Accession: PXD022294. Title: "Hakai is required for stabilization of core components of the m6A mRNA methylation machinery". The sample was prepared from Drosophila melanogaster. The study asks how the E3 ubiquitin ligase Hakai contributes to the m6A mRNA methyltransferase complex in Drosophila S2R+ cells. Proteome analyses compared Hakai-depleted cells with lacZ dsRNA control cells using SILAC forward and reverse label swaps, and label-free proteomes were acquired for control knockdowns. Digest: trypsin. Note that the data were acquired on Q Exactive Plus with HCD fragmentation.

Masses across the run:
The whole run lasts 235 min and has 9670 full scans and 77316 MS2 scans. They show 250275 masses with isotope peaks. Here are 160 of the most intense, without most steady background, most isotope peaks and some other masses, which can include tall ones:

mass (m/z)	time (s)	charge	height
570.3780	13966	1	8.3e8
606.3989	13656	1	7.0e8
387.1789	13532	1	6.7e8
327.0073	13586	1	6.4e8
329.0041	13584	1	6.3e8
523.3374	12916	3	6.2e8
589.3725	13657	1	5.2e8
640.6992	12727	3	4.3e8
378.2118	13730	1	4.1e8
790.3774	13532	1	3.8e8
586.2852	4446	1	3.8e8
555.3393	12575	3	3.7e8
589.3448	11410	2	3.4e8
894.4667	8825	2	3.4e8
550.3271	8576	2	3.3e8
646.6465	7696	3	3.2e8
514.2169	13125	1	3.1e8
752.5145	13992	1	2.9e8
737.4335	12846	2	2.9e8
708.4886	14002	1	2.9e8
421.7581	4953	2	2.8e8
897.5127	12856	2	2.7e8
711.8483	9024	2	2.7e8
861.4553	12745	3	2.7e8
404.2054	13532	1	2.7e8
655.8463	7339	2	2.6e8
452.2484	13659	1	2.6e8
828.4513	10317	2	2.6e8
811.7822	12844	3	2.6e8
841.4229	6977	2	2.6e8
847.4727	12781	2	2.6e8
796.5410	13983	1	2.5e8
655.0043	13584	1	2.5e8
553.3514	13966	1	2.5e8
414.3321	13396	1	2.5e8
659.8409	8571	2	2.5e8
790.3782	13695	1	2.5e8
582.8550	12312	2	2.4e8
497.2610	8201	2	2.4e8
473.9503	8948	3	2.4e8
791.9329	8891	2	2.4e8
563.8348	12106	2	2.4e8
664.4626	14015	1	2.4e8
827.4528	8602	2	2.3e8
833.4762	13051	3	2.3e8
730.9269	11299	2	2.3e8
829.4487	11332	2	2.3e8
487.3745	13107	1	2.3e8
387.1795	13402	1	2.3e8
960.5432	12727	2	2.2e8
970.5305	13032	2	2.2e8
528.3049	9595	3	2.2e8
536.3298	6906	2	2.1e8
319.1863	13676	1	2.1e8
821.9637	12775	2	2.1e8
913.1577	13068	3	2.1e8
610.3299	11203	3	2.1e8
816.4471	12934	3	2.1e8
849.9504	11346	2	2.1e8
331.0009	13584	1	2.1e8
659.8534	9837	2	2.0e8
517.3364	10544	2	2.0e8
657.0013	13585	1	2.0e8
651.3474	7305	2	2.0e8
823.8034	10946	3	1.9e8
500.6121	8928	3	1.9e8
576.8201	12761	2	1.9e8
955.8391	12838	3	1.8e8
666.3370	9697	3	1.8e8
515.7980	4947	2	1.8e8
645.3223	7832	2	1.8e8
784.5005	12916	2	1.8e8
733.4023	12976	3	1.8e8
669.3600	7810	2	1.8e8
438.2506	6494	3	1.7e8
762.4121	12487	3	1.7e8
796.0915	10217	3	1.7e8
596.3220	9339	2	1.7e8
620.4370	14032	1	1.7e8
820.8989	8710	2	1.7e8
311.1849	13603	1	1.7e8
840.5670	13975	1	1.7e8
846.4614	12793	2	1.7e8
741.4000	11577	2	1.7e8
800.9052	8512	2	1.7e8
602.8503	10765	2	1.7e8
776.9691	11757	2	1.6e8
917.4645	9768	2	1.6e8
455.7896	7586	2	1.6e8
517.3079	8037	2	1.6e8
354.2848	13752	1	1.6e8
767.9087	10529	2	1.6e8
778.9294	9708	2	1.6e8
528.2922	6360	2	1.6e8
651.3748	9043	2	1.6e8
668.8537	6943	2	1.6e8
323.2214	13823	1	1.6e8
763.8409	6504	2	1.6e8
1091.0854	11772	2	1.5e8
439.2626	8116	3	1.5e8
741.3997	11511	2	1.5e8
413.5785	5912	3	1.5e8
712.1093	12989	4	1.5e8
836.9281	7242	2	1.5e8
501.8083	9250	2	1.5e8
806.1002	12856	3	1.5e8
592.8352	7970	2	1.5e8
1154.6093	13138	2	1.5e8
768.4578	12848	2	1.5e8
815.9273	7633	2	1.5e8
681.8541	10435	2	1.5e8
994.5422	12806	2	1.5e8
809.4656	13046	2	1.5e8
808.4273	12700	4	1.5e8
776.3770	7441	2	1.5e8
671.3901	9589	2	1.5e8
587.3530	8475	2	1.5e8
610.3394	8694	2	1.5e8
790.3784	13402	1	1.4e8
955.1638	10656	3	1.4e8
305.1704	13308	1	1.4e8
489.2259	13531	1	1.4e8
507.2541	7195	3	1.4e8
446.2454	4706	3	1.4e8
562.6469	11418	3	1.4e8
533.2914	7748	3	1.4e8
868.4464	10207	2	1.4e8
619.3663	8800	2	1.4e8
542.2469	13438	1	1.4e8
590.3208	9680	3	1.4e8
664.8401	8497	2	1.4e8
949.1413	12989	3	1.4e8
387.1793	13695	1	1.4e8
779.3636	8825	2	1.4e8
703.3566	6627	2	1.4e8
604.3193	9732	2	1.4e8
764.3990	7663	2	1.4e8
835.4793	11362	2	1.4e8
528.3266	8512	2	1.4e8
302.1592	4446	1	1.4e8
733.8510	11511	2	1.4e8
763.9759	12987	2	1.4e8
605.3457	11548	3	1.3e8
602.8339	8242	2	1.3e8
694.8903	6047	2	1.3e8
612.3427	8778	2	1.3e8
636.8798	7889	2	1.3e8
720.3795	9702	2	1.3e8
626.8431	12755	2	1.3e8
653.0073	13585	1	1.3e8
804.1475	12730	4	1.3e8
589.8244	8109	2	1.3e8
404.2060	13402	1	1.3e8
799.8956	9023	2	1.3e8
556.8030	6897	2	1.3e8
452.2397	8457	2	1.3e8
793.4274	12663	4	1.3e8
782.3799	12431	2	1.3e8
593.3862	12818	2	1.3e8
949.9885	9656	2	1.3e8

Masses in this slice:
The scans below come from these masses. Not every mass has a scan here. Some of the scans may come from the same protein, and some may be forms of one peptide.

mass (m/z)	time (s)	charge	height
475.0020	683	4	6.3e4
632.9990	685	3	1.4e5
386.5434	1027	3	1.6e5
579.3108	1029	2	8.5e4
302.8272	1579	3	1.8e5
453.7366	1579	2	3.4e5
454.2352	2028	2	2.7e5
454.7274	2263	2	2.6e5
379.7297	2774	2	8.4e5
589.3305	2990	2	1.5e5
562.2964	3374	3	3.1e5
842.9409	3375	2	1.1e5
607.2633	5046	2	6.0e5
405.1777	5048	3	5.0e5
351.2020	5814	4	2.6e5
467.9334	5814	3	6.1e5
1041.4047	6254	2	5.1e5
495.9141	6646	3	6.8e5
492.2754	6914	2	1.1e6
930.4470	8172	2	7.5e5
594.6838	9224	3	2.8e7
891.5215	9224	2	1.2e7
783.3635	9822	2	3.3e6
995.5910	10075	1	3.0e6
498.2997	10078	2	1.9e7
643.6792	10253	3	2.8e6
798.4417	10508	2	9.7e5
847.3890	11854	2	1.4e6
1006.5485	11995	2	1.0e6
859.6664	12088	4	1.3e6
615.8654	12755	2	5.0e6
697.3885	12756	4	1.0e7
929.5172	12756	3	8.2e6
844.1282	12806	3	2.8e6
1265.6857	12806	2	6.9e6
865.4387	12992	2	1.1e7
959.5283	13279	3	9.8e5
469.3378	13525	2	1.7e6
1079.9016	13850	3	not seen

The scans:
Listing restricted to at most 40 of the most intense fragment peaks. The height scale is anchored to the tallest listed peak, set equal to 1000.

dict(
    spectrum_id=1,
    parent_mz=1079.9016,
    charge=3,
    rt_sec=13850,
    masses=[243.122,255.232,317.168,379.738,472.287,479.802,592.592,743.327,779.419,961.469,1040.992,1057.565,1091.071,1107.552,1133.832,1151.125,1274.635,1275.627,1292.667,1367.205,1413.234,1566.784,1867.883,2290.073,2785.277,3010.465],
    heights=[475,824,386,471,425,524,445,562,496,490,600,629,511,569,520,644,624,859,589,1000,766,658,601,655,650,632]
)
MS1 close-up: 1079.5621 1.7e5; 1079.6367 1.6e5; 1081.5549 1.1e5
Proposed peptides: none found

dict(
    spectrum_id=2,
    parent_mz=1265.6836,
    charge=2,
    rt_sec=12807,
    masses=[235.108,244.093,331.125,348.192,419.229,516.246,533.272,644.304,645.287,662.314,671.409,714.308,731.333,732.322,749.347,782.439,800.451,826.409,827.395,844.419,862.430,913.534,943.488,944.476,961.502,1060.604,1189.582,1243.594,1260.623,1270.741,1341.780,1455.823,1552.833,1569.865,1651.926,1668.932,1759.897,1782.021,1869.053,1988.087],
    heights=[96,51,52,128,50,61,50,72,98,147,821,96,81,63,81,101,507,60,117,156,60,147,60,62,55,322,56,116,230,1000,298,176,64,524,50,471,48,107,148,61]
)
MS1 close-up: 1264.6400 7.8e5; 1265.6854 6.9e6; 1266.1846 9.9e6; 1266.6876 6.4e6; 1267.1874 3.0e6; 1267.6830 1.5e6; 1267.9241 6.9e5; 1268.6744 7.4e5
Proposed peptides:
- SFLANESIVNNAPIFIEPNSLLK (confidence 0.99)
Source protein: DNA-binding protein modulo (mod, P13469)
Assignments: b2+ = 235.11; internal-NE = 244.09; internal-NES = 331.13; b3+ = 348.19; b4+ = 419.23; b5-NH3+ = 516.25; b5+ = 533.27; b6-H2O+ = 644.30; b6-NH3+ = 645.29; b6+ = 662.31; y6+ = 671.41; b7-H2O+ = 731.33; b7-NH3+ = 732.32; b7+ = 749.35; y7-H2O+ = 782.44; y7+ = 800.45; b8-H2O+ = 844.42; b8+ = 862.43; y8+ = 913.53; b9-H2O+ = 943.49; b9-NH3+ = 944.48; b9+ = 961.50; y9+ = 1060.60; b11+ = 1189.58; b12-NH3+ = 1243.59; b12+ = 1260.62; y11+ = 1270.74; y12+ = 1341.78; y13+ = 1455.82; y14-NH3+ = 1552.83; y14+ = 1569.87; y15+ = 1668.93; y16+ = 1782.02; y17+ = 1869.05

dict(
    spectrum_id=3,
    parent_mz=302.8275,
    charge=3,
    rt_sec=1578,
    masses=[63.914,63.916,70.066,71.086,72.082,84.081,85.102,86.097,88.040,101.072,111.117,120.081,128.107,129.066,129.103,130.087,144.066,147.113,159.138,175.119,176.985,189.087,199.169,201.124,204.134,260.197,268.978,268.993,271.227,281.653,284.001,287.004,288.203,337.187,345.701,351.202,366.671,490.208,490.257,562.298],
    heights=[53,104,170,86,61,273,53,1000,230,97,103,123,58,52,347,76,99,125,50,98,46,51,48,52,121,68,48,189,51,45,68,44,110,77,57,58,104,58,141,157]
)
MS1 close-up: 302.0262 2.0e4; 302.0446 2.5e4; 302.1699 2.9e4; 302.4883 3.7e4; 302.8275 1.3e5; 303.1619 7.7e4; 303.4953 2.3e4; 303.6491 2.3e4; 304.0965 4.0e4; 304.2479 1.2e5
Proposed peptides:
- DTKPNFGK (confidence 0.99)
Source protein: DNA-binding protein modulo (mod, P13469)
Assignments: imm P = 70.07; imm K-NH3 = 84.08; a1+ = 88.04; imm F = 120.08; y1-H2O+ = 129.10; y1-NH3+ = 130.09; y1+ = 147.11; a2+ = 189.09; y2+ = 204.13; y5++ = 281.65; y6-NH3++ = 337.19; y6++ = 345.70; y3+ = 351.20; y5+ = 562.30

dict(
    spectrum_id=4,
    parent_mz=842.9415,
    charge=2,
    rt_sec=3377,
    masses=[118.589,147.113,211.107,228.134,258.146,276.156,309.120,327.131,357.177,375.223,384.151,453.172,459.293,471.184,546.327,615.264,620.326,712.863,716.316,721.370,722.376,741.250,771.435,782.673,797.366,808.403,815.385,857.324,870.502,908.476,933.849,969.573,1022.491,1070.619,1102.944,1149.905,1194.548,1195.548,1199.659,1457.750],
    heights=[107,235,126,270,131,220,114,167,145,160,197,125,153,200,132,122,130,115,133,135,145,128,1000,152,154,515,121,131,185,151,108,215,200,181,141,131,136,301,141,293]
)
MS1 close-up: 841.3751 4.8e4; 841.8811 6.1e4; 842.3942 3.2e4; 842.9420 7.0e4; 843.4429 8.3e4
Proposed peptides:
- VQEEETVVPQSPSKK (confidence 0.99)
Source protein: DNA-binding protein modulo (mod, P13469)
Assignments: y1+ = 147.11; b2-NH3+ = 211.11; b2+ = 228.13; b3+ = 357.18; y4+ = 459.29; y5+ = 546.33; b5+ = 615.26; b6+ = 716.32; y7+ = 771.44; b7-H2O+ = 797.37; b7+ = 815.39; y8+ = 870.50; y9+ = 969.57; y10+ = 1070.62; y11+ = 1199.66; y13+ = 1457.75
Probable co-eluting peptide: QSQGSGDDVSTSSAVEK, 2+, precursor 841.38. Ions: y2+ = 276.16; y3+ = 375.22; y6+ = 620.33; y7+ = 721.37; y8+ = 808.40; y12+ = 1194.55

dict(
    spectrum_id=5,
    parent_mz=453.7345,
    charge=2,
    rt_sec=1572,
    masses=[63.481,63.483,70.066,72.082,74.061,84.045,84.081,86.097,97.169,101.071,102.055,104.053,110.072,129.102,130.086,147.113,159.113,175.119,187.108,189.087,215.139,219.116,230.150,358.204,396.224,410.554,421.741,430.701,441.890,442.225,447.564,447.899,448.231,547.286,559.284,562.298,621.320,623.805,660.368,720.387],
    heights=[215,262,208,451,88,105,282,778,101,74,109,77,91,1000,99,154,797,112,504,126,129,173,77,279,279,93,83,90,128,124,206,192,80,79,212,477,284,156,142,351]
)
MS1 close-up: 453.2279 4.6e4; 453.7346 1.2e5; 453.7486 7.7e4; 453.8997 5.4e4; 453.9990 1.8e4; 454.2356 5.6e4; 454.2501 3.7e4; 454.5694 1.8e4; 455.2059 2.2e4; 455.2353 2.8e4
Proposed peptides:
- DTKPNFGK (confidence 0.90)
Source protein: DNA-binding protein modulo (mod, P13469)
Assignments: imm P = 70.07; imm T = 74.06; imm K-NH3 = 84.08; y1-H2O+ = 129.10; y1-NH3+ = 130.09; y1+ = 147.11; y2-NH3+ = 187.11; a2+ = 189.09; y7++ = 396.22; b4+ = 442.23; y5+ = 562.30

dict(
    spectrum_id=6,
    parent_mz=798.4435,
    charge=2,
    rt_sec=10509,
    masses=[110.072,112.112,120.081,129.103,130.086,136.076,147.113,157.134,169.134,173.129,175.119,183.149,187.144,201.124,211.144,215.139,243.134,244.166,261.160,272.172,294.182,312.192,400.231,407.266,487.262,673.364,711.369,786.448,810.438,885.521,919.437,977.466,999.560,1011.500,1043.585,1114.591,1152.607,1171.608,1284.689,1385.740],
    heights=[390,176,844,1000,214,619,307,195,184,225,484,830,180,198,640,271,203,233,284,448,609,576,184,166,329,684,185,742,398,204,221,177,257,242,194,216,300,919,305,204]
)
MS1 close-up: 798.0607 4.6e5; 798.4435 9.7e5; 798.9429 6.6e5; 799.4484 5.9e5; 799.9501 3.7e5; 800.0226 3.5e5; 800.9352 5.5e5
Proposed peptides:
- [Delta:H(2)C(2)]-ALTLGDNVLSVSQPR (confidence 0.85)
- anything else (confidence 0.15)
Source protein: DNA-binding protein modulo (mod, P13469)
Assignments: internal-LS-CO = 173.13; y1+ = 175.12; a2+ = 183.15; internal-LT-CO = 187.14; internal-LS = 201.12; b2+ = 211.14; internal-LT = 215.14; y2+ = 272.17; b3-H2O+ = 294.18; b3+ = 312.19; y3+ = 400.23; b4-H2O+ = 407.27; y4+ = 487.26; y6+ = 673.36; b7+ = 711.37; y7+ = 786.45; b8+ = 810.44; y8+ = 885.52; y9+ = 999.56; y10+ = 1114.59; y11+ = 1171.61; y12+ = 1284.69; y13+ = 1385.74

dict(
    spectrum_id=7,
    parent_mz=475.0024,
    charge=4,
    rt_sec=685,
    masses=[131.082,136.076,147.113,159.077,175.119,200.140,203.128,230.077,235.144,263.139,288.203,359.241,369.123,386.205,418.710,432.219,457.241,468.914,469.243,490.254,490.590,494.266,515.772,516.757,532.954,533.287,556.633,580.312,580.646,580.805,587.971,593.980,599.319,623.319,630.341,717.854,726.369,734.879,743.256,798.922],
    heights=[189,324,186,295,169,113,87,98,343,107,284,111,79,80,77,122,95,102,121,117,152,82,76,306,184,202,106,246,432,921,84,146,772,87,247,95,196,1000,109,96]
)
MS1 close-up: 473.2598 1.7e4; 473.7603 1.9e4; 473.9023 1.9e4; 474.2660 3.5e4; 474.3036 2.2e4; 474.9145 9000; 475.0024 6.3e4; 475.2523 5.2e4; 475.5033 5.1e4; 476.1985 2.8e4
Proposed peptides:
- TGAAKPQQQAQQQKQEK (confidence 0.90)
Source protein: Elongation factor 1-gamma (eEF1gamma, Q9NJH0)
Assignments: a2+ = 131.08; y1+ = 147.11; b2+ = 159.08; internal-AK = 200.14; y3-H2O+ = 386.21; y12+++ = 490.25; y12+++ isotope = 490.59; y8++ = 494.27; y13+++ = 532.95; y13+++ isotope = 533.29; y14+++ = 556.63; y15+++ = 580.31; y15+++ isotope = 580.65; y16+++ = 599.32; y12-NH3++ = 726.37; y12++ = 734.88; y13++ = 798.92

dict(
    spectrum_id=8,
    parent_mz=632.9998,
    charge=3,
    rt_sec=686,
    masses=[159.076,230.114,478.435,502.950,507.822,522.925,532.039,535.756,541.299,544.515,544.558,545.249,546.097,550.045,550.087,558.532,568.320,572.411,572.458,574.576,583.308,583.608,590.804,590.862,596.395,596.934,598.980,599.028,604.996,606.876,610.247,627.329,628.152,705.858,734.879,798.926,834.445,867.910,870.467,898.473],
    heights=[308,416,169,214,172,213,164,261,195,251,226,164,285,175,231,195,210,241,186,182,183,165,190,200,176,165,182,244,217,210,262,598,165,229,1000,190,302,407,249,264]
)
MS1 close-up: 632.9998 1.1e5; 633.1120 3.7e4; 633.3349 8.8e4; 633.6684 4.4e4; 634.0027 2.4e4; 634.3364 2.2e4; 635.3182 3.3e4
The same neutral mass as scan 7, in a different charge state and at about the same time. Recurring here: that scan's b2+, y12++ and y13++.
Proposed peptides:
- TGAAKPQQQAQQQKQEK (confidence 0.90)
Source protein: Elongation factor 1-gamma (eEF1gamma, Q9NJH0)
Assignments: b2+ = 159.08; b3+ = 230.11; parent-NH3+++ = 627.33; y12++ = 734.88; y13++ = 798.93; y14++ = 834.45; y16++ = 898.47

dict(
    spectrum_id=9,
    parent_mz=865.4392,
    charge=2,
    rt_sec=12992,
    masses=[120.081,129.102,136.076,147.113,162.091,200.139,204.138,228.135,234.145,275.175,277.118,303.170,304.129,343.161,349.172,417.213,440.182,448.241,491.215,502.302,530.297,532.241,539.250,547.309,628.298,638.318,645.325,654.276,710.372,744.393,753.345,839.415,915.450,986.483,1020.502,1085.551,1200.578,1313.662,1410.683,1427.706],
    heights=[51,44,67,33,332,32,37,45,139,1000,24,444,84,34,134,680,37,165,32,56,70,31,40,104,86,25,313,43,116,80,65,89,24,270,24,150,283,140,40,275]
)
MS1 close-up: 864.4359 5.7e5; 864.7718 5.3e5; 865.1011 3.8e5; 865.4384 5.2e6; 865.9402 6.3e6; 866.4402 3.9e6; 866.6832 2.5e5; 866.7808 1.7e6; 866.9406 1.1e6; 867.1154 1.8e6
Proposed peptides: no confident match

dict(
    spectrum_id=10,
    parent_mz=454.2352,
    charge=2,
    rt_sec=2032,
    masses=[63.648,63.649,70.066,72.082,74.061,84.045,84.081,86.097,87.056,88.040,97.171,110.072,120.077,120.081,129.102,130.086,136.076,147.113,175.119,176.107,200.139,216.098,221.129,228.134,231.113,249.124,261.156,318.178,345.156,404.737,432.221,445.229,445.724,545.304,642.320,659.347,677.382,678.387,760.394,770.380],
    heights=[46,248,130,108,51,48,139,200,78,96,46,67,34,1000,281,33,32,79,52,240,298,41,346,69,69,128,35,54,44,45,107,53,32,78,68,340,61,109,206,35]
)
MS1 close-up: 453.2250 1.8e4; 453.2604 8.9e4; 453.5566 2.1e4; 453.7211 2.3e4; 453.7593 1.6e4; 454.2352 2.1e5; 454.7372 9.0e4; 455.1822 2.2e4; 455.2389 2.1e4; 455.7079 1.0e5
Proposed peptides:
- FTNLNGNK (confidence 0.99)
Source protein: DNA-binding protein modulo (mod, P13469)
Assignments: imm T = 74.06; imm K-NH3 = 84.08; imm L/I = 86.10; imm N = 87.06; imm F = 120.08; y1-H2O+ = 129.10; y1-NH3+ = 130.09; y1+ = 147.11; internal-NL-CO = 200.14; internal-TN = 216.10; a2+ = 221.13; internal-NL = 228.13; b2-H2O+ = 231.11; b2+ = 249.12; y2+ = 261.16; y3+ = 318.18; b3-H2O+ = 345.16; y4+ = 432.22; parent-H2O++ = 445.23; parent-NH3++ = 445.72; y5+ = 545.30; y6-NH3+ = 642.32; y6+ = 659.35; y7+ = 760.39

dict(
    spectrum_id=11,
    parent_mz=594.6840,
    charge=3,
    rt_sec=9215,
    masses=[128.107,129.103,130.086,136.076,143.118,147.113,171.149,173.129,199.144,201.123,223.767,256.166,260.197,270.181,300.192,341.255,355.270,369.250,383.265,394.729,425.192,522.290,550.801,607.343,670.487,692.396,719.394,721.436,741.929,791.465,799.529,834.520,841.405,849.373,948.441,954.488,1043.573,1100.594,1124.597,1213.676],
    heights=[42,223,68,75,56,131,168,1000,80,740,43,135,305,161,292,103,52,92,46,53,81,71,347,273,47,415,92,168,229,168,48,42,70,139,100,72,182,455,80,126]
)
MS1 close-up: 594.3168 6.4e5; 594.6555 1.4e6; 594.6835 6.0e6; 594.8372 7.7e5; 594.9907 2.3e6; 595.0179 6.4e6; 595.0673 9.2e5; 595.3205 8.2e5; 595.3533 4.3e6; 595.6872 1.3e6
Proposed peptides:
- TVVVGLIGPNITKDDLK (confidence 0.99)
Source protein: DNA-binding protein modulo (mod, P13469)
Assignments: y1-H2O+ = 129.10; y1-NH3+ = 130.09; y1+ = 147.11; internal-VV-CO = 171.15; a2+ = 173.13; internal-VV = 199.14; b2+ = 201.12; internal-VVG = 256.17; y2+ = 260.20; internal-VGL = 270.18; b3+ = 300.19; internal-VVGL = 369.25; internal-VGLI = 383.27; y9++ = 522.29; y10++ = 550.80; y11++ = 607.34; y13++ = 692.40; y6+ = 719.39; y14++ = 741.93; y15++ = 791.47; y9+ = 1043.57; y10+ = 1100.59; y11+ = 1213.68
Probable co-eluting peptide: YGREDLDVLGLTFRK, 3+, precursor 594.66. Ions: y6+ = 721.44; y7+ = 834.52; b7+ = 849.37; b8+ = 948.44

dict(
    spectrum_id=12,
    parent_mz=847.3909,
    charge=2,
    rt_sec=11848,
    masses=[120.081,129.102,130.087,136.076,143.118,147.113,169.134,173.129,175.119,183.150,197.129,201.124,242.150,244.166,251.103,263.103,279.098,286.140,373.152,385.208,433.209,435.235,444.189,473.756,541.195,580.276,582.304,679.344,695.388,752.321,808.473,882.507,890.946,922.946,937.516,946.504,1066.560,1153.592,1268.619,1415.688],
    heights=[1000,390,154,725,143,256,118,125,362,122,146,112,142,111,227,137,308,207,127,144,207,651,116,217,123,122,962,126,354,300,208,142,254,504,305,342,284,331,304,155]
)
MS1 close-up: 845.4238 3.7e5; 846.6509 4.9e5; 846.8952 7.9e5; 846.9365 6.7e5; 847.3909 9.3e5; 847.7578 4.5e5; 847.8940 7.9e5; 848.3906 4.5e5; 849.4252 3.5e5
Proposed peptides:
- YDFDSEELIFPYR (confidence 0.99)
Source protein: Carboxylic ester hydrolase (alpha-Est7, Q9VIB5)
Assignments: imm F = 120.08; imm Y = 136.08; y1+ = 175.12; a2+ = 251.10; internal-DF = 263.10; b2+ = 279.10; y3+ = 435.24; b4+ = 541.20; y4+ = 582.30; y5+ = 695.39; y6+ = 808.47; y7+ = 937.52; y8+ = 1066.56; y9+ = 1153.59; y10+ = 1268.62; y11+ = 1415.69

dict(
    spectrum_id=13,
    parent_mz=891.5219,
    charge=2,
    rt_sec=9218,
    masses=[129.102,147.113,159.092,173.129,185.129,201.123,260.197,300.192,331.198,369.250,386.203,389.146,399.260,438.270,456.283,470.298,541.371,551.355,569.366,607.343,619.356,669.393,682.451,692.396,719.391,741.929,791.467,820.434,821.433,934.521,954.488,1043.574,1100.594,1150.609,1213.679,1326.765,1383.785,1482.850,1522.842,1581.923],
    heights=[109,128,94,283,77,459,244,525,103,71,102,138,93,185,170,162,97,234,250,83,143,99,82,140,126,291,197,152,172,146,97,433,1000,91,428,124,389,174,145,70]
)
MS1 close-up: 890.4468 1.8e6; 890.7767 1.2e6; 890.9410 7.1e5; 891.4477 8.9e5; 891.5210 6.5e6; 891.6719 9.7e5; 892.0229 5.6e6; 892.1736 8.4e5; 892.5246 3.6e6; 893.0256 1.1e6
Same neutral mass as scan 11, at another charge and at about the same time. Shared peaks include scan 11's y6+, y9+, y10+, y11+, y11++, y13++, y14++ and y15++.
Proposed peptides:
- TVVVGLIGPNITKDDLK (confidence 0.99)
Source protein: DNA-binding protein modulo (mod, P13469)
Assignments: y1-H2O+ = 129.10; y1+ = 147.11; a2+ = 173.13; b2+ = 201.12; y2+ = 260.20; b3+ = 300.19; internal-VVGL = 369.25; b4+ = 399.26; b5-H2O+ = 438.27; b5+ = 456.28; a6+ = 541.37; b6-H2O+ = 551.36; b6+ = 569.37; y11++ = 607.34; b7+ = 682.45; y13++ = 692.40; y6+ = 719.39; y14++ = 741.93; y15++ = 791.47; y9+ = 1043.57; y10+ = 1100.59; y11+ = 1213.68; y12+ = 1326.77; y13+ = 1383.79; y14+ = 1482.85; b15+ = 1522.84; y15+ = 1581.92

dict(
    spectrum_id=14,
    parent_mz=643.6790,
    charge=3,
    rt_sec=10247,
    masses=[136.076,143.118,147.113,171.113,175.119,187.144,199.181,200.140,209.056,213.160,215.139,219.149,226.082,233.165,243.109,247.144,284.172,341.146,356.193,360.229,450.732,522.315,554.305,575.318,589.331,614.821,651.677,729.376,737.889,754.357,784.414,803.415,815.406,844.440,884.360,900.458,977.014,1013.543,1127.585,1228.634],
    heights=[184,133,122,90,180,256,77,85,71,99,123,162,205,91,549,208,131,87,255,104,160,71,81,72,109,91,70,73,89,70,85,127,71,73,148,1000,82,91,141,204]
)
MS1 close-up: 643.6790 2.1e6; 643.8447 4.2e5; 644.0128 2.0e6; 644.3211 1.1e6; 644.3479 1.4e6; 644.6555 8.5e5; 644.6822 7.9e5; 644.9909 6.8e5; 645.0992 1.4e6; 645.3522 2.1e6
Proposed peptides:
- NQIVFVTNLPNEYLHK (confidence 0.99)
Source protein: DNA-binding protein modulo (mod, P13469)
Assignments: imm Y = 136.08; y1+ = 147.11; internal-IV = 213.16; internal-VF-CO = 219.15; b2-NH3+ = 226.08; b2+ = 243.11; internal-VF = 247.14; y2+ = 284.17; internal-PNE = 341.15; b3+ = 356.19; internal-IVF = 360.23; y7++ = 450.73; y10++ = 614.82; y12-NH3++ = 729.38; y12++ = 737.89; internal-PNEYLH = 754.36; y7+ = 900.46; y8+ = 1013.54; y9+ = 1127.59; y10+ = 1228.63

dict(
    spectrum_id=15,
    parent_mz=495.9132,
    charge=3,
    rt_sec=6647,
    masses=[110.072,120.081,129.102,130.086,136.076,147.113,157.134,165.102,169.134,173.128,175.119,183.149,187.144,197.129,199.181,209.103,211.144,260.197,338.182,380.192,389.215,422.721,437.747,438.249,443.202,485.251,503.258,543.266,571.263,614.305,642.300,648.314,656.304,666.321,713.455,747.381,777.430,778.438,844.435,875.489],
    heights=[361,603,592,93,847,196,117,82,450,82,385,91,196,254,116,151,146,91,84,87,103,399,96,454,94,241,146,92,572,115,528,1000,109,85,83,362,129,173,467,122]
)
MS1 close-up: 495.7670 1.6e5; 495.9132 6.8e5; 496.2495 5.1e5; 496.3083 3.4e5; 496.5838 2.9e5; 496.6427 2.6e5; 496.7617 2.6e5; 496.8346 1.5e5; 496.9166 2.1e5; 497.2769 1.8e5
Proposed peptides:
- HAYAAGAPVYFYR (confidence 0.99)
Source protein: Carboxylic ester hydrolase (alpha-Est7, Q9VIB5)
Assignments: imm H = 110.07; imm F = 120.08; imm Y = 136.08; internal-PV-CO = 169.13; y1+ = 175.12; internal-PV = 197.13; b2+ = 209.10; y2+ = 338.18; y6++ = 422.72; b4+ = 443.20; y3+ = 485.25; a6+ = 543.27; b6+ = 571.26; a7+ = 614.31; b7+ = 642.30; y4+ = 648.31; y12-NH3++ = 666.32; y5+ = 747.38; y6+ = 844.44

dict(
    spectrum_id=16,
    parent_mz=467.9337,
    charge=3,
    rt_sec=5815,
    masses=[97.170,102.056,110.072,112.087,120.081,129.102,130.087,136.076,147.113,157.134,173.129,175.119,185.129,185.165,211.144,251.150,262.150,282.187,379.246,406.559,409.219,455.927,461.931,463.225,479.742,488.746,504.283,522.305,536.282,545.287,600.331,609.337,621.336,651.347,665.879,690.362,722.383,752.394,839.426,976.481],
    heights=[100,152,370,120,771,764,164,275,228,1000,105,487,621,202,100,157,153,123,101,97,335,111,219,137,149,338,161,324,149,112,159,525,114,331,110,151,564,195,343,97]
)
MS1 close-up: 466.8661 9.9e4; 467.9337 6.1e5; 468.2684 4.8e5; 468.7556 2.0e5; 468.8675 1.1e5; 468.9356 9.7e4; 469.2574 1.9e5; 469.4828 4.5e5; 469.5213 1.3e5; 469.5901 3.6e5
Proposed peptides:
- ALKLHSTELFSR (confidence 0.99)
Source protein: DNA-binding protein modulo (mod, P13469)
Assignments: imm E = 102.06; imm H = 110.07; imm R-NH3 = 112.09; imm F = 120.08; a2+ = 157.13; y1+ = 175.12; b2+ = 185.13; internal-LH = 251.15; y2+ = 262.15; b5++ = 282.19; internal-KLH = 379.25; y10+++ = 406.56; y3+ = 409.22; parent-H2O+++ = 461.93; y8-H2O++ = 479.74; y8++ = 488.75; y4+ = 522.31; y9-H2O++ = 536.28; y9++ = 545.29; y10-H2O++ = 600.33; y10++ = 609.34; y5+ = 651.35; y11++ = 665.88; y6+ = 752.39; y7+ = 839.43; y8+ = 976.48

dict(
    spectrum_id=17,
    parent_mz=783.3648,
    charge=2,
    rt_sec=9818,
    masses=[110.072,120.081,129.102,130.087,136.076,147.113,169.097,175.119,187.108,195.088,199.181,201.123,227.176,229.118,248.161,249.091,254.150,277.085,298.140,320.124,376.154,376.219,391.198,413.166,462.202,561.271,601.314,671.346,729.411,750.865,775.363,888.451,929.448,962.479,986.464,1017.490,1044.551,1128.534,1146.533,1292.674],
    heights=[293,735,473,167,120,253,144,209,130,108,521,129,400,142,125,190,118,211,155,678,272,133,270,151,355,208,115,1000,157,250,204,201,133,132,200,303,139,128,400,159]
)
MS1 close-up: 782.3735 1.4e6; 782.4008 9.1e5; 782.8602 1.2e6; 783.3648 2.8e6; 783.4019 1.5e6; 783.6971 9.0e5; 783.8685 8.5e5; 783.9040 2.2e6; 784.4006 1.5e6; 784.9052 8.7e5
Proposed peptides:
- FGDVEEIDVVC[Nethylmaleimide]SK picked at isotope +1 (confidence 0.99)
Source protein: DNA-binding protein modulo (mod, P13469)
Assignments: imm F = 120.08; y1-H2O+ = 129.10; y1-NH3+ = 130.09; y1+ = 147.11; b3+ = 320.12; y3+ = 462.20; y4+ = 561.27; y6+ = 775.36; y7+ = 888.45; y8+ = 1017.49; y9-H2O+ = 1128.53; y9+ = 1146.53

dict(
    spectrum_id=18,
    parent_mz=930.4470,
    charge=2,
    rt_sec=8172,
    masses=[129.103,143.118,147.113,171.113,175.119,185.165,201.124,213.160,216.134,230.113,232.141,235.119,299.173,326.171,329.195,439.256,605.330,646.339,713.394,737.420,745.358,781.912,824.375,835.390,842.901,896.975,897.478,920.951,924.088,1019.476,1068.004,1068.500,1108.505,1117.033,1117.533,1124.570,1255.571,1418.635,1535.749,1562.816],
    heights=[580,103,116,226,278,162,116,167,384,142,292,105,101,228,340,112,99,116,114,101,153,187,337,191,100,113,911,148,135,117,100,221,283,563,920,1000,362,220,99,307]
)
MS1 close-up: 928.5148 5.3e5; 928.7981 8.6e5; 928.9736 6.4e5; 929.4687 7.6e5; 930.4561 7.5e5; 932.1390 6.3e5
Proposed peptides:
- LVTQYFSWSGTDKDGR (confidence 0.90)
Source protein: Elongation factor 1-gamma (eEF1gamma, Q9NJH0)
Assignments: y1+ = 175.12; a2+ = 185.17; b2+ = 213.16; y2+ = 232.14; b5+ = 605.33; y14++ = 824.38; y8+ = 835.39; y10+ = 1108.51; y11+ = 1255.57; y12+ = 1418.64

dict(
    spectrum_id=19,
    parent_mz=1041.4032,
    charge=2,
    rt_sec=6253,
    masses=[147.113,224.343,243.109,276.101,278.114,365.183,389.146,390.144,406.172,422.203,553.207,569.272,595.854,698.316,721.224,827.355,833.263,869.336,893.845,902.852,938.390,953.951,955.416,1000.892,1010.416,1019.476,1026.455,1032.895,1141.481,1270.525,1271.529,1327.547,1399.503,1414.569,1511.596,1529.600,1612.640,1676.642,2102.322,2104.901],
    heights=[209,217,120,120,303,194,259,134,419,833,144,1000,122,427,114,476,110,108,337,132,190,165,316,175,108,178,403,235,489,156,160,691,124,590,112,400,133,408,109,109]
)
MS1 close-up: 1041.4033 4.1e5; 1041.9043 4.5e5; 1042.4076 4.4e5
Proposed peptides: unidentified

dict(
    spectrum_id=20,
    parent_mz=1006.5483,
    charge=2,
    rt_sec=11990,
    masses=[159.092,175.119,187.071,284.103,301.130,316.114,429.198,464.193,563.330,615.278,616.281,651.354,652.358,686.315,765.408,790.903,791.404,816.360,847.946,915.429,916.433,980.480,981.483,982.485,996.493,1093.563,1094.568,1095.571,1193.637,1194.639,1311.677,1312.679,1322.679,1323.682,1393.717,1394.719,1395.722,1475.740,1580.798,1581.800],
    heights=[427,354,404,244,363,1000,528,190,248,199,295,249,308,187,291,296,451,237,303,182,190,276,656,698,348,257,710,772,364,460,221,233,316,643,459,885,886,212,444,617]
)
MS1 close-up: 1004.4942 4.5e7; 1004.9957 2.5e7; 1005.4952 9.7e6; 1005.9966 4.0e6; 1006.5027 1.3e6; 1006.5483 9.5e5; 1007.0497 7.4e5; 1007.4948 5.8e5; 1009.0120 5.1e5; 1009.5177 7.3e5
Proposed peptides:
- LM[Oxidation]PQVLQQLDAGTPFIPK (confidence 0.60)
- QAAQAAQAQQVKAKANVMR (confidence 0.05)
- anything else (confidence 0.35)
More than one peptide fits the precursor and some of the fragments.
Source protein: Carboxylic ester hydrolase (alpha-Est7, Q9VIB5), if the peptide is right
Assignments (top candidate): b13-H2O+ = 1393.72; b13-NH3+ = 1394.72; b13-NH3+ isotope = 1395.72

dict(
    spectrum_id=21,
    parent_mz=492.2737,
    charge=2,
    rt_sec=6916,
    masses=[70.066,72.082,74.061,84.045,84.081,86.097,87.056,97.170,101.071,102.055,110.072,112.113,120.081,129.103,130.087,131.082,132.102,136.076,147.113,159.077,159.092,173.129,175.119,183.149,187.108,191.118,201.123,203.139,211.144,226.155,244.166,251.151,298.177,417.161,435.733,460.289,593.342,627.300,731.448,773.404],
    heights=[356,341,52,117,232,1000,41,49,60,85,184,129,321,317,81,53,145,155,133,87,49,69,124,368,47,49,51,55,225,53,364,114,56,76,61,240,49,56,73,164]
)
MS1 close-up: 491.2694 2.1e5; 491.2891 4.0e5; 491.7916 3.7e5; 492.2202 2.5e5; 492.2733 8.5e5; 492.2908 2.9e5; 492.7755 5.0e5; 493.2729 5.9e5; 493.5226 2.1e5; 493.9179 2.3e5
Proposed peptides:
- [Delta:H(2)C(2)]-LASVDDIPK (confidence 0.85)
- anything else (confidence 0.15)
Source protein: DNA-binding protein modulo (mod, P13469)
Assignments: imm P = 70.07; imm V = 72.08; imm K-NH3 = 84.08; imm L/I = 86.10; a1+ = 112.11; y1-H2O+ = 129.10; y1-NH3+ = 130.09; internal-AS-CO = 131.08; y1+ = 147.11; internal-AS = 159.08; a2+ = 183.15; internal-SV = 187.11; b2+ = 211.14; y2-H2O+ = 226.16; y2+ = 244.17; b3+ = 298.18; internal-SVDD = 417.16; b6+ = 627.30; y7+ = 773.40

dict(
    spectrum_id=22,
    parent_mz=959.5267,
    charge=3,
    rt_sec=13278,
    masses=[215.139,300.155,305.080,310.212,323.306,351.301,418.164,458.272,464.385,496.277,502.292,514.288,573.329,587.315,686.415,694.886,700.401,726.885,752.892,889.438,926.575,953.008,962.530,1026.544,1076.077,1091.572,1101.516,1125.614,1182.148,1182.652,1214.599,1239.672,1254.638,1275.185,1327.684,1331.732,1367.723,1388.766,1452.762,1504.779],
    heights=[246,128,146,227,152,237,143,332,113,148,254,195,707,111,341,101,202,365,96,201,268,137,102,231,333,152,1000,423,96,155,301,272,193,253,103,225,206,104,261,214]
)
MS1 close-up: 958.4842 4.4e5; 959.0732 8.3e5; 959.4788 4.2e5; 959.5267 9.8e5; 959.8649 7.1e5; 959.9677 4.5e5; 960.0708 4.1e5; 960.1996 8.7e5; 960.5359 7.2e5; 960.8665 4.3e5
Proposed peptides:
- ITLADIVVFSSLLHLYEYVLEPSVR (confidence 0.90)
Source protein: Elongation factor 1-gamma (eEF1gamma, Q9NJH0)
Assignments: b2+ = 215.14; internal-LAD = 300.16; b3-H2O+ = 310.21; y4+ = 458.27; b5-H2O+ = 496.28; b5+ = 514.29; y5+ = 587.32; y6+ = 700.40; y12++ = 752.89; y16++ = 953.01; y8+ = 962.53; y17++ = 1026.54; y18++ = 1076.08; y9+ = 1091.57; y19++ = 1125.61; y20++ = 1182.15; y20++ isotope = 1182.65; y21++ = 1239.67; y10+ = 1254.64; y22++ = 1275.19; y23++ = 1331.73; y11+ = 1367.72; y12+ = 1504.78

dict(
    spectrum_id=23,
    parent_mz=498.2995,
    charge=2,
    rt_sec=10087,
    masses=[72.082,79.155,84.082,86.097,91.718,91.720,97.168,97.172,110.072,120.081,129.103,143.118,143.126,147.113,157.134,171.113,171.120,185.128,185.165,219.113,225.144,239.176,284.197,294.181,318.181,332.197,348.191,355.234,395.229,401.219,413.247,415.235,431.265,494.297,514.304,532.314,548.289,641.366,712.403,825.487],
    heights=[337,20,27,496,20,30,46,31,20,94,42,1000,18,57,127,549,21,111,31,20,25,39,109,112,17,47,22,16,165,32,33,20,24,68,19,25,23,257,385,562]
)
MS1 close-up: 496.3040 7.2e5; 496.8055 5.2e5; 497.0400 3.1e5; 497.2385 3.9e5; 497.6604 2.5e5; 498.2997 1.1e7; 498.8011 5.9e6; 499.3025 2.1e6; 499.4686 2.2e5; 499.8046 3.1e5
Proposed peptides:
- AVLAFVTFK (confidence 0.99)
Source protein: DNA-binding protein modulo (mod, P13469)
Assignments: imm V = 72.08; imm K-NH3 = 84.08; imm L/I = 86.10; imm F = 120.08; y1-H2O+ = 129.10; a2+ = 143.12; y1+ = 147.11; internal-LA-CO = 157.13; b2+ = 171.11; internal-LA = 185.13; internal-AF = 219.11; b3+ = 284.20; y2+ = 294.18; internal-AFV = 318.18; internal-LAF = 332.20; y6-NH3++ = 348.19; b4+ = 355.23; y3+ = 395.23; y7++ = 413.25; internal-VLAF = 431.27; y4+ = 494.30; y5+ = 641.37; y6+ = 712.40; y7+ = 825.49

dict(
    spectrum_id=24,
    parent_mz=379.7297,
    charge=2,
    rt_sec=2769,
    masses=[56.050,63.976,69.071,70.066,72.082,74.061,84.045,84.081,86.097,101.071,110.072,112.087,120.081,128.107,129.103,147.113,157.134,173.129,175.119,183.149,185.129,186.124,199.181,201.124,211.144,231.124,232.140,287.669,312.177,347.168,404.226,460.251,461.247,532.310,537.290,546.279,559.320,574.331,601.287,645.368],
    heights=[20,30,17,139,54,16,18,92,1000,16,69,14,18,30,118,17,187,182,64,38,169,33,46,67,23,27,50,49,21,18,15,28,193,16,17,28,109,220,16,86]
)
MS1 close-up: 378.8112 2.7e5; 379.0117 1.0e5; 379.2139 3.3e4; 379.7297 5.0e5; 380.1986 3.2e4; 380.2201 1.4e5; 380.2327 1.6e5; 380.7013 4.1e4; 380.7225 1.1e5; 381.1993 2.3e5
Proposed peptides:
- LAIGQTR (confidence 0.95)
Source protein: DNA-binding protein modulo (mod, P13469)
Assignments: imm T = 74.06; imm Q-NH3 = 84.05; imm L/I = 86.10; imm Q = 101.07; imm R-NH3 = 112.09; a2+ = 157.13; y1+ = 175.12; b2+ = 185.13; y4++ = 231.12; y5++ = 287.67; y3+ = 404.23; y4+ = 461.25; y5+ = 574.33; y6+ = 645.37

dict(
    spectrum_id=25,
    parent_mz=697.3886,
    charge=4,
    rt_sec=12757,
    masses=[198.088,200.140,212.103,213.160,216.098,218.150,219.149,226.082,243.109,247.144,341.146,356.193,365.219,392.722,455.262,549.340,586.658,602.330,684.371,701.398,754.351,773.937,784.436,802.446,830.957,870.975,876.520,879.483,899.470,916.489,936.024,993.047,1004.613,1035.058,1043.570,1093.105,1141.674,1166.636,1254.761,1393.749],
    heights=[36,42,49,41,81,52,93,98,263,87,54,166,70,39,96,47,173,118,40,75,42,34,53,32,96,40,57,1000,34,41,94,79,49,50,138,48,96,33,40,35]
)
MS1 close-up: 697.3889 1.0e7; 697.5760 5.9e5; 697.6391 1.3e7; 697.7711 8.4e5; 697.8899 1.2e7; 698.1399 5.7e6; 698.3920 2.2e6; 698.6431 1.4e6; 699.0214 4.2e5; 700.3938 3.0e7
Relative to scan 14, the neutral mass is about 857.51 Da heavier. Shared peaks include scan 14's b2+ and b3+. Shifted by that mass, divided by the ion's charge: that scan's y1+ to 1004.61 (y9+ here), y2+ to 1141.67 (y10+ here), y7++ to 879.48 (y15++ here), y10++ to 1043.57 (y18++ here), y12++ to 1166.64 (y20++ here).
Proposed peptides:
- NQIVFVTNLPNEYLHKDLVALFAK (confidence 0.99)
Source protein: DNA-binding protein modulo (mod, P13469)
Assignments: internal-TN-H2O = 198.09; y2-H2O+ = 200.14; internal-PN = 212.10; internal-IV = 213.16; internal-TN = 216.10; y2+ = 218.15; internal-VF-CO = 219.15; b2-NH3+ = 226.08; b2+ = 243.11; internal-VF = 247.14; internal-PNE = 341.15; b3+ = 356.19; y3+ = 365.22; b4+ = 455.26; y5+ = 549.34; y15+++ = 586.66; b5+ = 602.33; b6-NH3+ = 684.37; b6+ = 701.40; internal-PNEYLH = 754.35; y13++ = 773.94; b7-H2O+ = 784.44; b7+ = 802.45; y14++ = 830.96; y15-NH3++ = 870.98; y8+ = 876.52; y15++ = 879.48; b8-NH3+ = 899.47; b8+ = 916.49; y16++ = 936.02; y17++ = 993.05; y9+ = 1004.61; y18-NH3++ = 1035.06; y18++ = 1043.57; y19++ = 1093.11; y10+ = 1141.67; y20++ = 1166.64; y11+ = 1254.76

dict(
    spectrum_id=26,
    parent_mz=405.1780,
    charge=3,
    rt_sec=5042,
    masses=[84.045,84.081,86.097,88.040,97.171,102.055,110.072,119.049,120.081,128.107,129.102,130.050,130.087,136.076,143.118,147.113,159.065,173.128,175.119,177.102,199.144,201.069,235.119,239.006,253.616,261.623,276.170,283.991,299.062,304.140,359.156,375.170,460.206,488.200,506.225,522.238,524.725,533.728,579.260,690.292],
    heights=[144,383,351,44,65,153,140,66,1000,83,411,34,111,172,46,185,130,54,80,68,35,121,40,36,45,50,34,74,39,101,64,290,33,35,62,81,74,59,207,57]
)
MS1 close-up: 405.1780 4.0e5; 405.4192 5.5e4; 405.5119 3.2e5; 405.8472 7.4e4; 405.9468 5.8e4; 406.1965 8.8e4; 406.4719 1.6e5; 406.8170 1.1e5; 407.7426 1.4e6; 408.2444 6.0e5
Proposed peptides:
- FKDDEGFC[Nethylmaleimide]K (confidence 0.99)
Source protein: DNA-binding protein modulo (mod, P13469)
Assignments: imm E-H2O = 84.05; imm K-NH3 = 84.08; imm D = 88.04; imm E = 102.06; imm F = 120.08; y1-H2O+ = 129.10; y1-NH3+ = 130.09; y1+ = 147.11; b4++ = 253.62; y3++ = 261.62; b2+ = 276.17; internal-KDD = 359.16; y2+ = 375.17; internal-KDDE = 488.20; b4+ = 506.23; y3+ = 522.24; y8-H2O++ = 524.73; y8++ = 533.73; y4+ = 579.26; y5-H2O+ = 690.29

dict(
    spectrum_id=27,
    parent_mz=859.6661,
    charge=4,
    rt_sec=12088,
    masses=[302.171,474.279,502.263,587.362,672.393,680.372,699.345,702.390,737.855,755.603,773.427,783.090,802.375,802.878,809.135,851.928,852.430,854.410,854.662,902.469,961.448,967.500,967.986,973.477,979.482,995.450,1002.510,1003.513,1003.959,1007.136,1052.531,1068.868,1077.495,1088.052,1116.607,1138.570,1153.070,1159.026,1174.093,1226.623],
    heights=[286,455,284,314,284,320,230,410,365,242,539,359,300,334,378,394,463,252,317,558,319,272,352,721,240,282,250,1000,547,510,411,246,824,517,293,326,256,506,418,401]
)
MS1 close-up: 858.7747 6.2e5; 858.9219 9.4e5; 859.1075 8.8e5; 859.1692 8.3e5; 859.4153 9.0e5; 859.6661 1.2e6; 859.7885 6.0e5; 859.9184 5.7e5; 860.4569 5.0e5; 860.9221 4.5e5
Proposed peptides: unidentified

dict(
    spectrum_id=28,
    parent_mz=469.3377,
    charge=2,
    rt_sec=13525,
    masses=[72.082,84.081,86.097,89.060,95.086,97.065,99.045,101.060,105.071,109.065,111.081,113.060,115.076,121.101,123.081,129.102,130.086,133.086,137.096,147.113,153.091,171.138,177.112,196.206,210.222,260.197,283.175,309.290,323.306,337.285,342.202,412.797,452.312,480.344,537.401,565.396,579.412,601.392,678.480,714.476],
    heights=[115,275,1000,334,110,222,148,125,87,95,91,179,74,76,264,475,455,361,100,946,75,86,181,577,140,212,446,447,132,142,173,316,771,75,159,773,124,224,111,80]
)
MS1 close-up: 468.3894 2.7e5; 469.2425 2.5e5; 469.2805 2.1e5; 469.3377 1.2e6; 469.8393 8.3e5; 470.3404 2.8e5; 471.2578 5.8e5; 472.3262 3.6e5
Proposed peptides: not identified

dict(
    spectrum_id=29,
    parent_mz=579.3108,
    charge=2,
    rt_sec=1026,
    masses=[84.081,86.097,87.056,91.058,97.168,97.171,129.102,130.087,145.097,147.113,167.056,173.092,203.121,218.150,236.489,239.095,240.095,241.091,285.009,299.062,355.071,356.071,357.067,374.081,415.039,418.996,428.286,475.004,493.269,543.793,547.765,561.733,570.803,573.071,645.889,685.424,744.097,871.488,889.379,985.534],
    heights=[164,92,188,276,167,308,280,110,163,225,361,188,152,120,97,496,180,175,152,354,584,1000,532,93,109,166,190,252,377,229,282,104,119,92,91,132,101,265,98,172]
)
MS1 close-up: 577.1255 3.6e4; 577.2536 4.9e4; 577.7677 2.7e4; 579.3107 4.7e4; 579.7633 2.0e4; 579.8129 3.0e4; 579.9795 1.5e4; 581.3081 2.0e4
Proposed peptides:
- ATNGEEKPLAK (confidence 0.99)
Source protein: DNA-binding protein modulo (mod, P13469)
Assignments: imm K-NH3 = 84.08; imm L/I = 86.10; imm N = 87.06; y1-H2O+ = 129.10; y1-NH3+ = 130.09; a2+ = 145.10; y1+ = 147.11; b2+ = 173.09; y2+ = 218.15; y4+ = 428.29; y9++ = 493.27; y10++ = 543.79; parent-NH3++ = 570.80; y6+ = 685.42; y8+ = 871.49; y9+ = 985.53

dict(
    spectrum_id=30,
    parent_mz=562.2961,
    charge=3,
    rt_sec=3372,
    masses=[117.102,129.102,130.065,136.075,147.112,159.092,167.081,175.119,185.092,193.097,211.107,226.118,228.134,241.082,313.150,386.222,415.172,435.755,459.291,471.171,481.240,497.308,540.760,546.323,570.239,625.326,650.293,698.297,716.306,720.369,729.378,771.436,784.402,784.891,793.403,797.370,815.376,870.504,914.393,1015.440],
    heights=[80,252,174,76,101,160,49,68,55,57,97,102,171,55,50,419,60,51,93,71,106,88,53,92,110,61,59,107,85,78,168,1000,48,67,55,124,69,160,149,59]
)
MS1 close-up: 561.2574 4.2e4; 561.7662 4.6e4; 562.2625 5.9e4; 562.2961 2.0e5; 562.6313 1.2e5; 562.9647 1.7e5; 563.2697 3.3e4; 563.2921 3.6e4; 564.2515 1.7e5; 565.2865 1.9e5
The same neutral mass as scan 4, in a different charge state and at about the same time. Recurring here: that scan's b2+, b6+, b7+, y1+, y4+, y5+, y7+ and y8+.
Proposed peptides:
- VQEEETVVPQSPSKK (confidence 0.99)
Source protein: DNA-binding protein modulo (mod, P13469)
Assignments: y1-H2O+ = 129.10; y1+ = 147.11; internal-SP-H2O = 167.08; internal-SP = 185.09; b2-NH3+ = 211.11; internal-PQ = 226.12; b2+ = 228.13; internal-PQS = 313.15; y7++ = 386.22; y8++ = 435.76; y4+ = 459.29; y5+ = 546.32; internal-PQSPSK = 625.33; b6-H2O+ = 698.30; b6+ = 716.31; y13-H2O++ = 720.37; y13++ = 729.38; y7+ = 771.44; y14-H2O++ = 784.40; y14-NH3++ = 784.89; y14++ = 793.40; b7-H2O+ = 797.37; b7+ = 815.38; y8+ = 870.50

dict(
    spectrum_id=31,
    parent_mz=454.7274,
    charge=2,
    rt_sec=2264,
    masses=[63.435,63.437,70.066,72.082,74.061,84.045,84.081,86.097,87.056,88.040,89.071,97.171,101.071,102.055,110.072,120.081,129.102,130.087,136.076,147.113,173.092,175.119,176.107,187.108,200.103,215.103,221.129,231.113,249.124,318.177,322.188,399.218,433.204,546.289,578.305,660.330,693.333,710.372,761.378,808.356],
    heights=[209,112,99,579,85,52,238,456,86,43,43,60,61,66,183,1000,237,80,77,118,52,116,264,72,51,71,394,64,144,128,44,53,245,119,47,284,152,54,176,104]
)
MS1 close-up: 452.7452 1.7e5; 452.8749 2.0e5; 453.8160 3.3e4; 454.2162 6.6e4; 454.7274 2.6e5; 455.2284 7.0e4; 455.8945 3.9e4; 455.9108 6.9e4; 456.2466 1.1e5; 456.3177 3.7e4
Compared with scan 10, this peptide measures about 0.98 Da heavier. The peaks in common include that scan's b2+, y1+ and y3+. Moved by the same mass: that scan's y4+ to 433.20, y5+ to 546.29, y6+ to 660.33, y7+ to 761.38.
Proposed peptides:
- FTNLN[Deamidated]GNK (confidence 0.98)
Source protein: DNA-binding protein modulo (mod, P13469)
Assignments: imm T = 74.06; imm K-NH3 = 84.08; imm L/I = 86.10; imm N = 87.06; imm F = 120.08; y1-H2O+ = 129.10; y1-NH3+ = 130.09; y1+ = 147.11; a2+ = 221.13; b2-H2O+ = 231.11; b2+ = 249.12; y3+ = 318.18; y4+ = 433.20; y5+ = 546.29; y6+ = 660.33; y7+ = 761.38

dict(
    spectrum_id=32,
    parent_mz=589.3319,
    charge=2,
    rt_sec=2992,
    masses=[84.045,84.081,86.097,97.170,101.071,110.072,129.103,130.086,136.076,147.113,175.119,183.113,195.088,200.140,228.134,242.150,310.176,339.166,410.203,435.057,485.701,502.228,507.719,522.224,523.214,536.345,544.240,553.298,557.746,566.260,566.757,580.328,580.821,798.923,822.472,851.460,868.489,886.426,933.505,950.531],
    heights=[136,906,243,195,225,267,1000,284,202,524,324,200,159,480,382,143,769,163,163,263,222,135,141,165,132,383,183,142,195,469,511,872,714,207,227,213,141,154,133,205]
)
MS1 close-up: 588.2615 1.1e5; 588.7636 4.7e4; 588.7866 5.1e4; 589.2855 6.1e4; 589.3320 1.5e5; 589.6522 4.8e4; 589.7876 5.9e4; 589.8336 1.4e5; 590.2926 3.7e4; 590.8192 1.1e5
Proposed peptides:
- QVQAVVKDYK (confidence 0.99)
Source protein: Elongation factor 1-gamma (eEF1gamma, Q9NJH0)
Assignments: imm Q-NH3 = 84.05; imm K-NH3 = 84.08; a1+ = 101.07; y1-H2O+ = 129.10; y1-NH3+ = 130.09; imm Y = 136.08; y1+ = 147.11; a2+ = 200.14; b2+ = 228.13; y2+ = 310.18; b3-NH3+ = 339.17; b4-NH3+ = 410.20; y4+ = 553.30; parent-H2O++ = 580.33; parent-NH3++ = 580.82; y7+ = 822.47; b8-NH3+ = 851.46; b8+ = 868.49; y8-NH3+ = 933.51; y8+ = 950.53

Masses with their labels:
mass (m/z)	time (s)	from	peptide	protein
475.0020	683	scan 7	TGAAKPQQQAQQQKQEK	eEF1gamma
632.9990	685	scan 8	TGAAKPQQQAQQQKQEK	eEF1gamma
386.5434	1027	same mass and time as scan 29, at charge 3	ATNGEEKPLAK	mod
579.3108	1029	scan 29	ATNGEEKPLAK	mod
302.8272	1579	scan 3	DTKPNFGK	mod
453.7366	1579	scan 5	DTKPNFGK	mod
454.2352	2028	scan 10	FTNLNGNK	mod
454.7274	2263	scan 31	FTNLN[Deamidated]GNK	mod
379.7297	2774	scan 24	LAIGQTR	mod
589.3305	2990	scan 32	QVQAVVKDYK	eEF1gamma
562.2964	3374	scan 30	VQEEETVVPQSPSKK	mod
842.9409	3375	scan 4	VQEEETVVPQSPSKK	mod
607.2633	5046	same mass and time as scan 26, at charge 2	FKDDEGFC[Nethylmaleimide]K	mod
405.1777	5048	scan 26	FKDDEGFC[Nethylmaleimide]K	mod
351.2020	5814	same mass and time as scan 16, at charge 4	ALKLHSTELFSR	mod
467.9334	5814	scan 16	ALKLHSTELFSR	mod
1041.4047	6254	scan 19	unlabelled	-
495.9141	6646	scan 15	HAYAAGAPVYFYR	alpha-Est7
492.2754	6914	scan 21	[Delta:H(2)C(2)]-LASVDDIPK	mod
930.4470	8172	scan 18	LVTQYFSWSGTDKDGR	eEF1gamma
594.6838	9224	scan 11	TVVVGLIGPNITKDDLK	mod
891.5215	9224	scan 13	TVVVGLIGPNITKDDLK	mod
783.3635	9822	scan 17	FGDVEEIDVVC[Nethylmaleimide]SK picked at isotope +1	mod
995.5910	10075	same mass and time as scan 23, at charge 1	AVLAFVTFK	mod
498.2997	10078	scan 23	AVLAFVTFK	mod
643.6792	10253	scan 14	NQIVFVTNLPNEYLHK	mod
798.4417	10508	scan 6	[Delta:H(2)C(2)]-ALTLGDNVLSVSQPR	mod
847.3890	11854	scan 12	YDFDSEELIFPYR	alpha-Est7
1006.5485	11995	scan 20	LM[Oxidation]PQVLQQLDAGTPFIPK (uncertain)	alpha-Est7, if the peptide is right
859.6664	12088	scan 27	unlabelled	-
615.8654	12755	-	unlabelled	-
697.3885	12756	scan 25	NQIVFVTNLPNEYLHKDLVALFAK	mod
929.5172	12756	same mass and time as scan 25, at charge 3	NQIVFVTNLPNEYLHKDLVALFAK	mod
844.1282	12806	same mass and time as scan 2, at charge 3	SFLANESIVNNAPIFIEPNSLLK	mod
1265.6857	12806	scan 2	SFLANESIVNNAPIFIEPNSLLK	mod
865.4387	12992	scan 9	unlabelled	-
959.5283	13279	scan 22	ITLADIVVFSSLLHLYEYVLEPSVR	eEF1gamma
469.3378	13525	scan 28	unlabelled	-
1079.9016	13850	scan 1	unlabelled	-

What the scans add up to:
- Scans 2, 3, 4, 5, 6, 10, 11, 13, 14, 16, 17, 21, 23, 24, 25, 26, 29, 30 and 31: 15 peptides of DNA-binding protein modulo (mod, P13469). These scans cover residues 14-24, 32-46, 174-197, 207-214, 236-250, 259-275, 302-322, 365-386, 460-491, 499-505 and 513-520 of its 542 residues.
- Scans 7, 8, 18, 22 and 32: 4 peptides of Elongation factor 1-gamma (eEF1gamma, Q9NJH0). These scans cover residues 153-177, 195-204, 224-240 and 407-422 of its 431 residues.
- Scans 12 and 15: 2 peptides of Carboxylic ester hydrolase (alpha-Est7, Q9VIB5). These scans cover residues 434-459 of its 572 residues. Scan 20 may belong here too.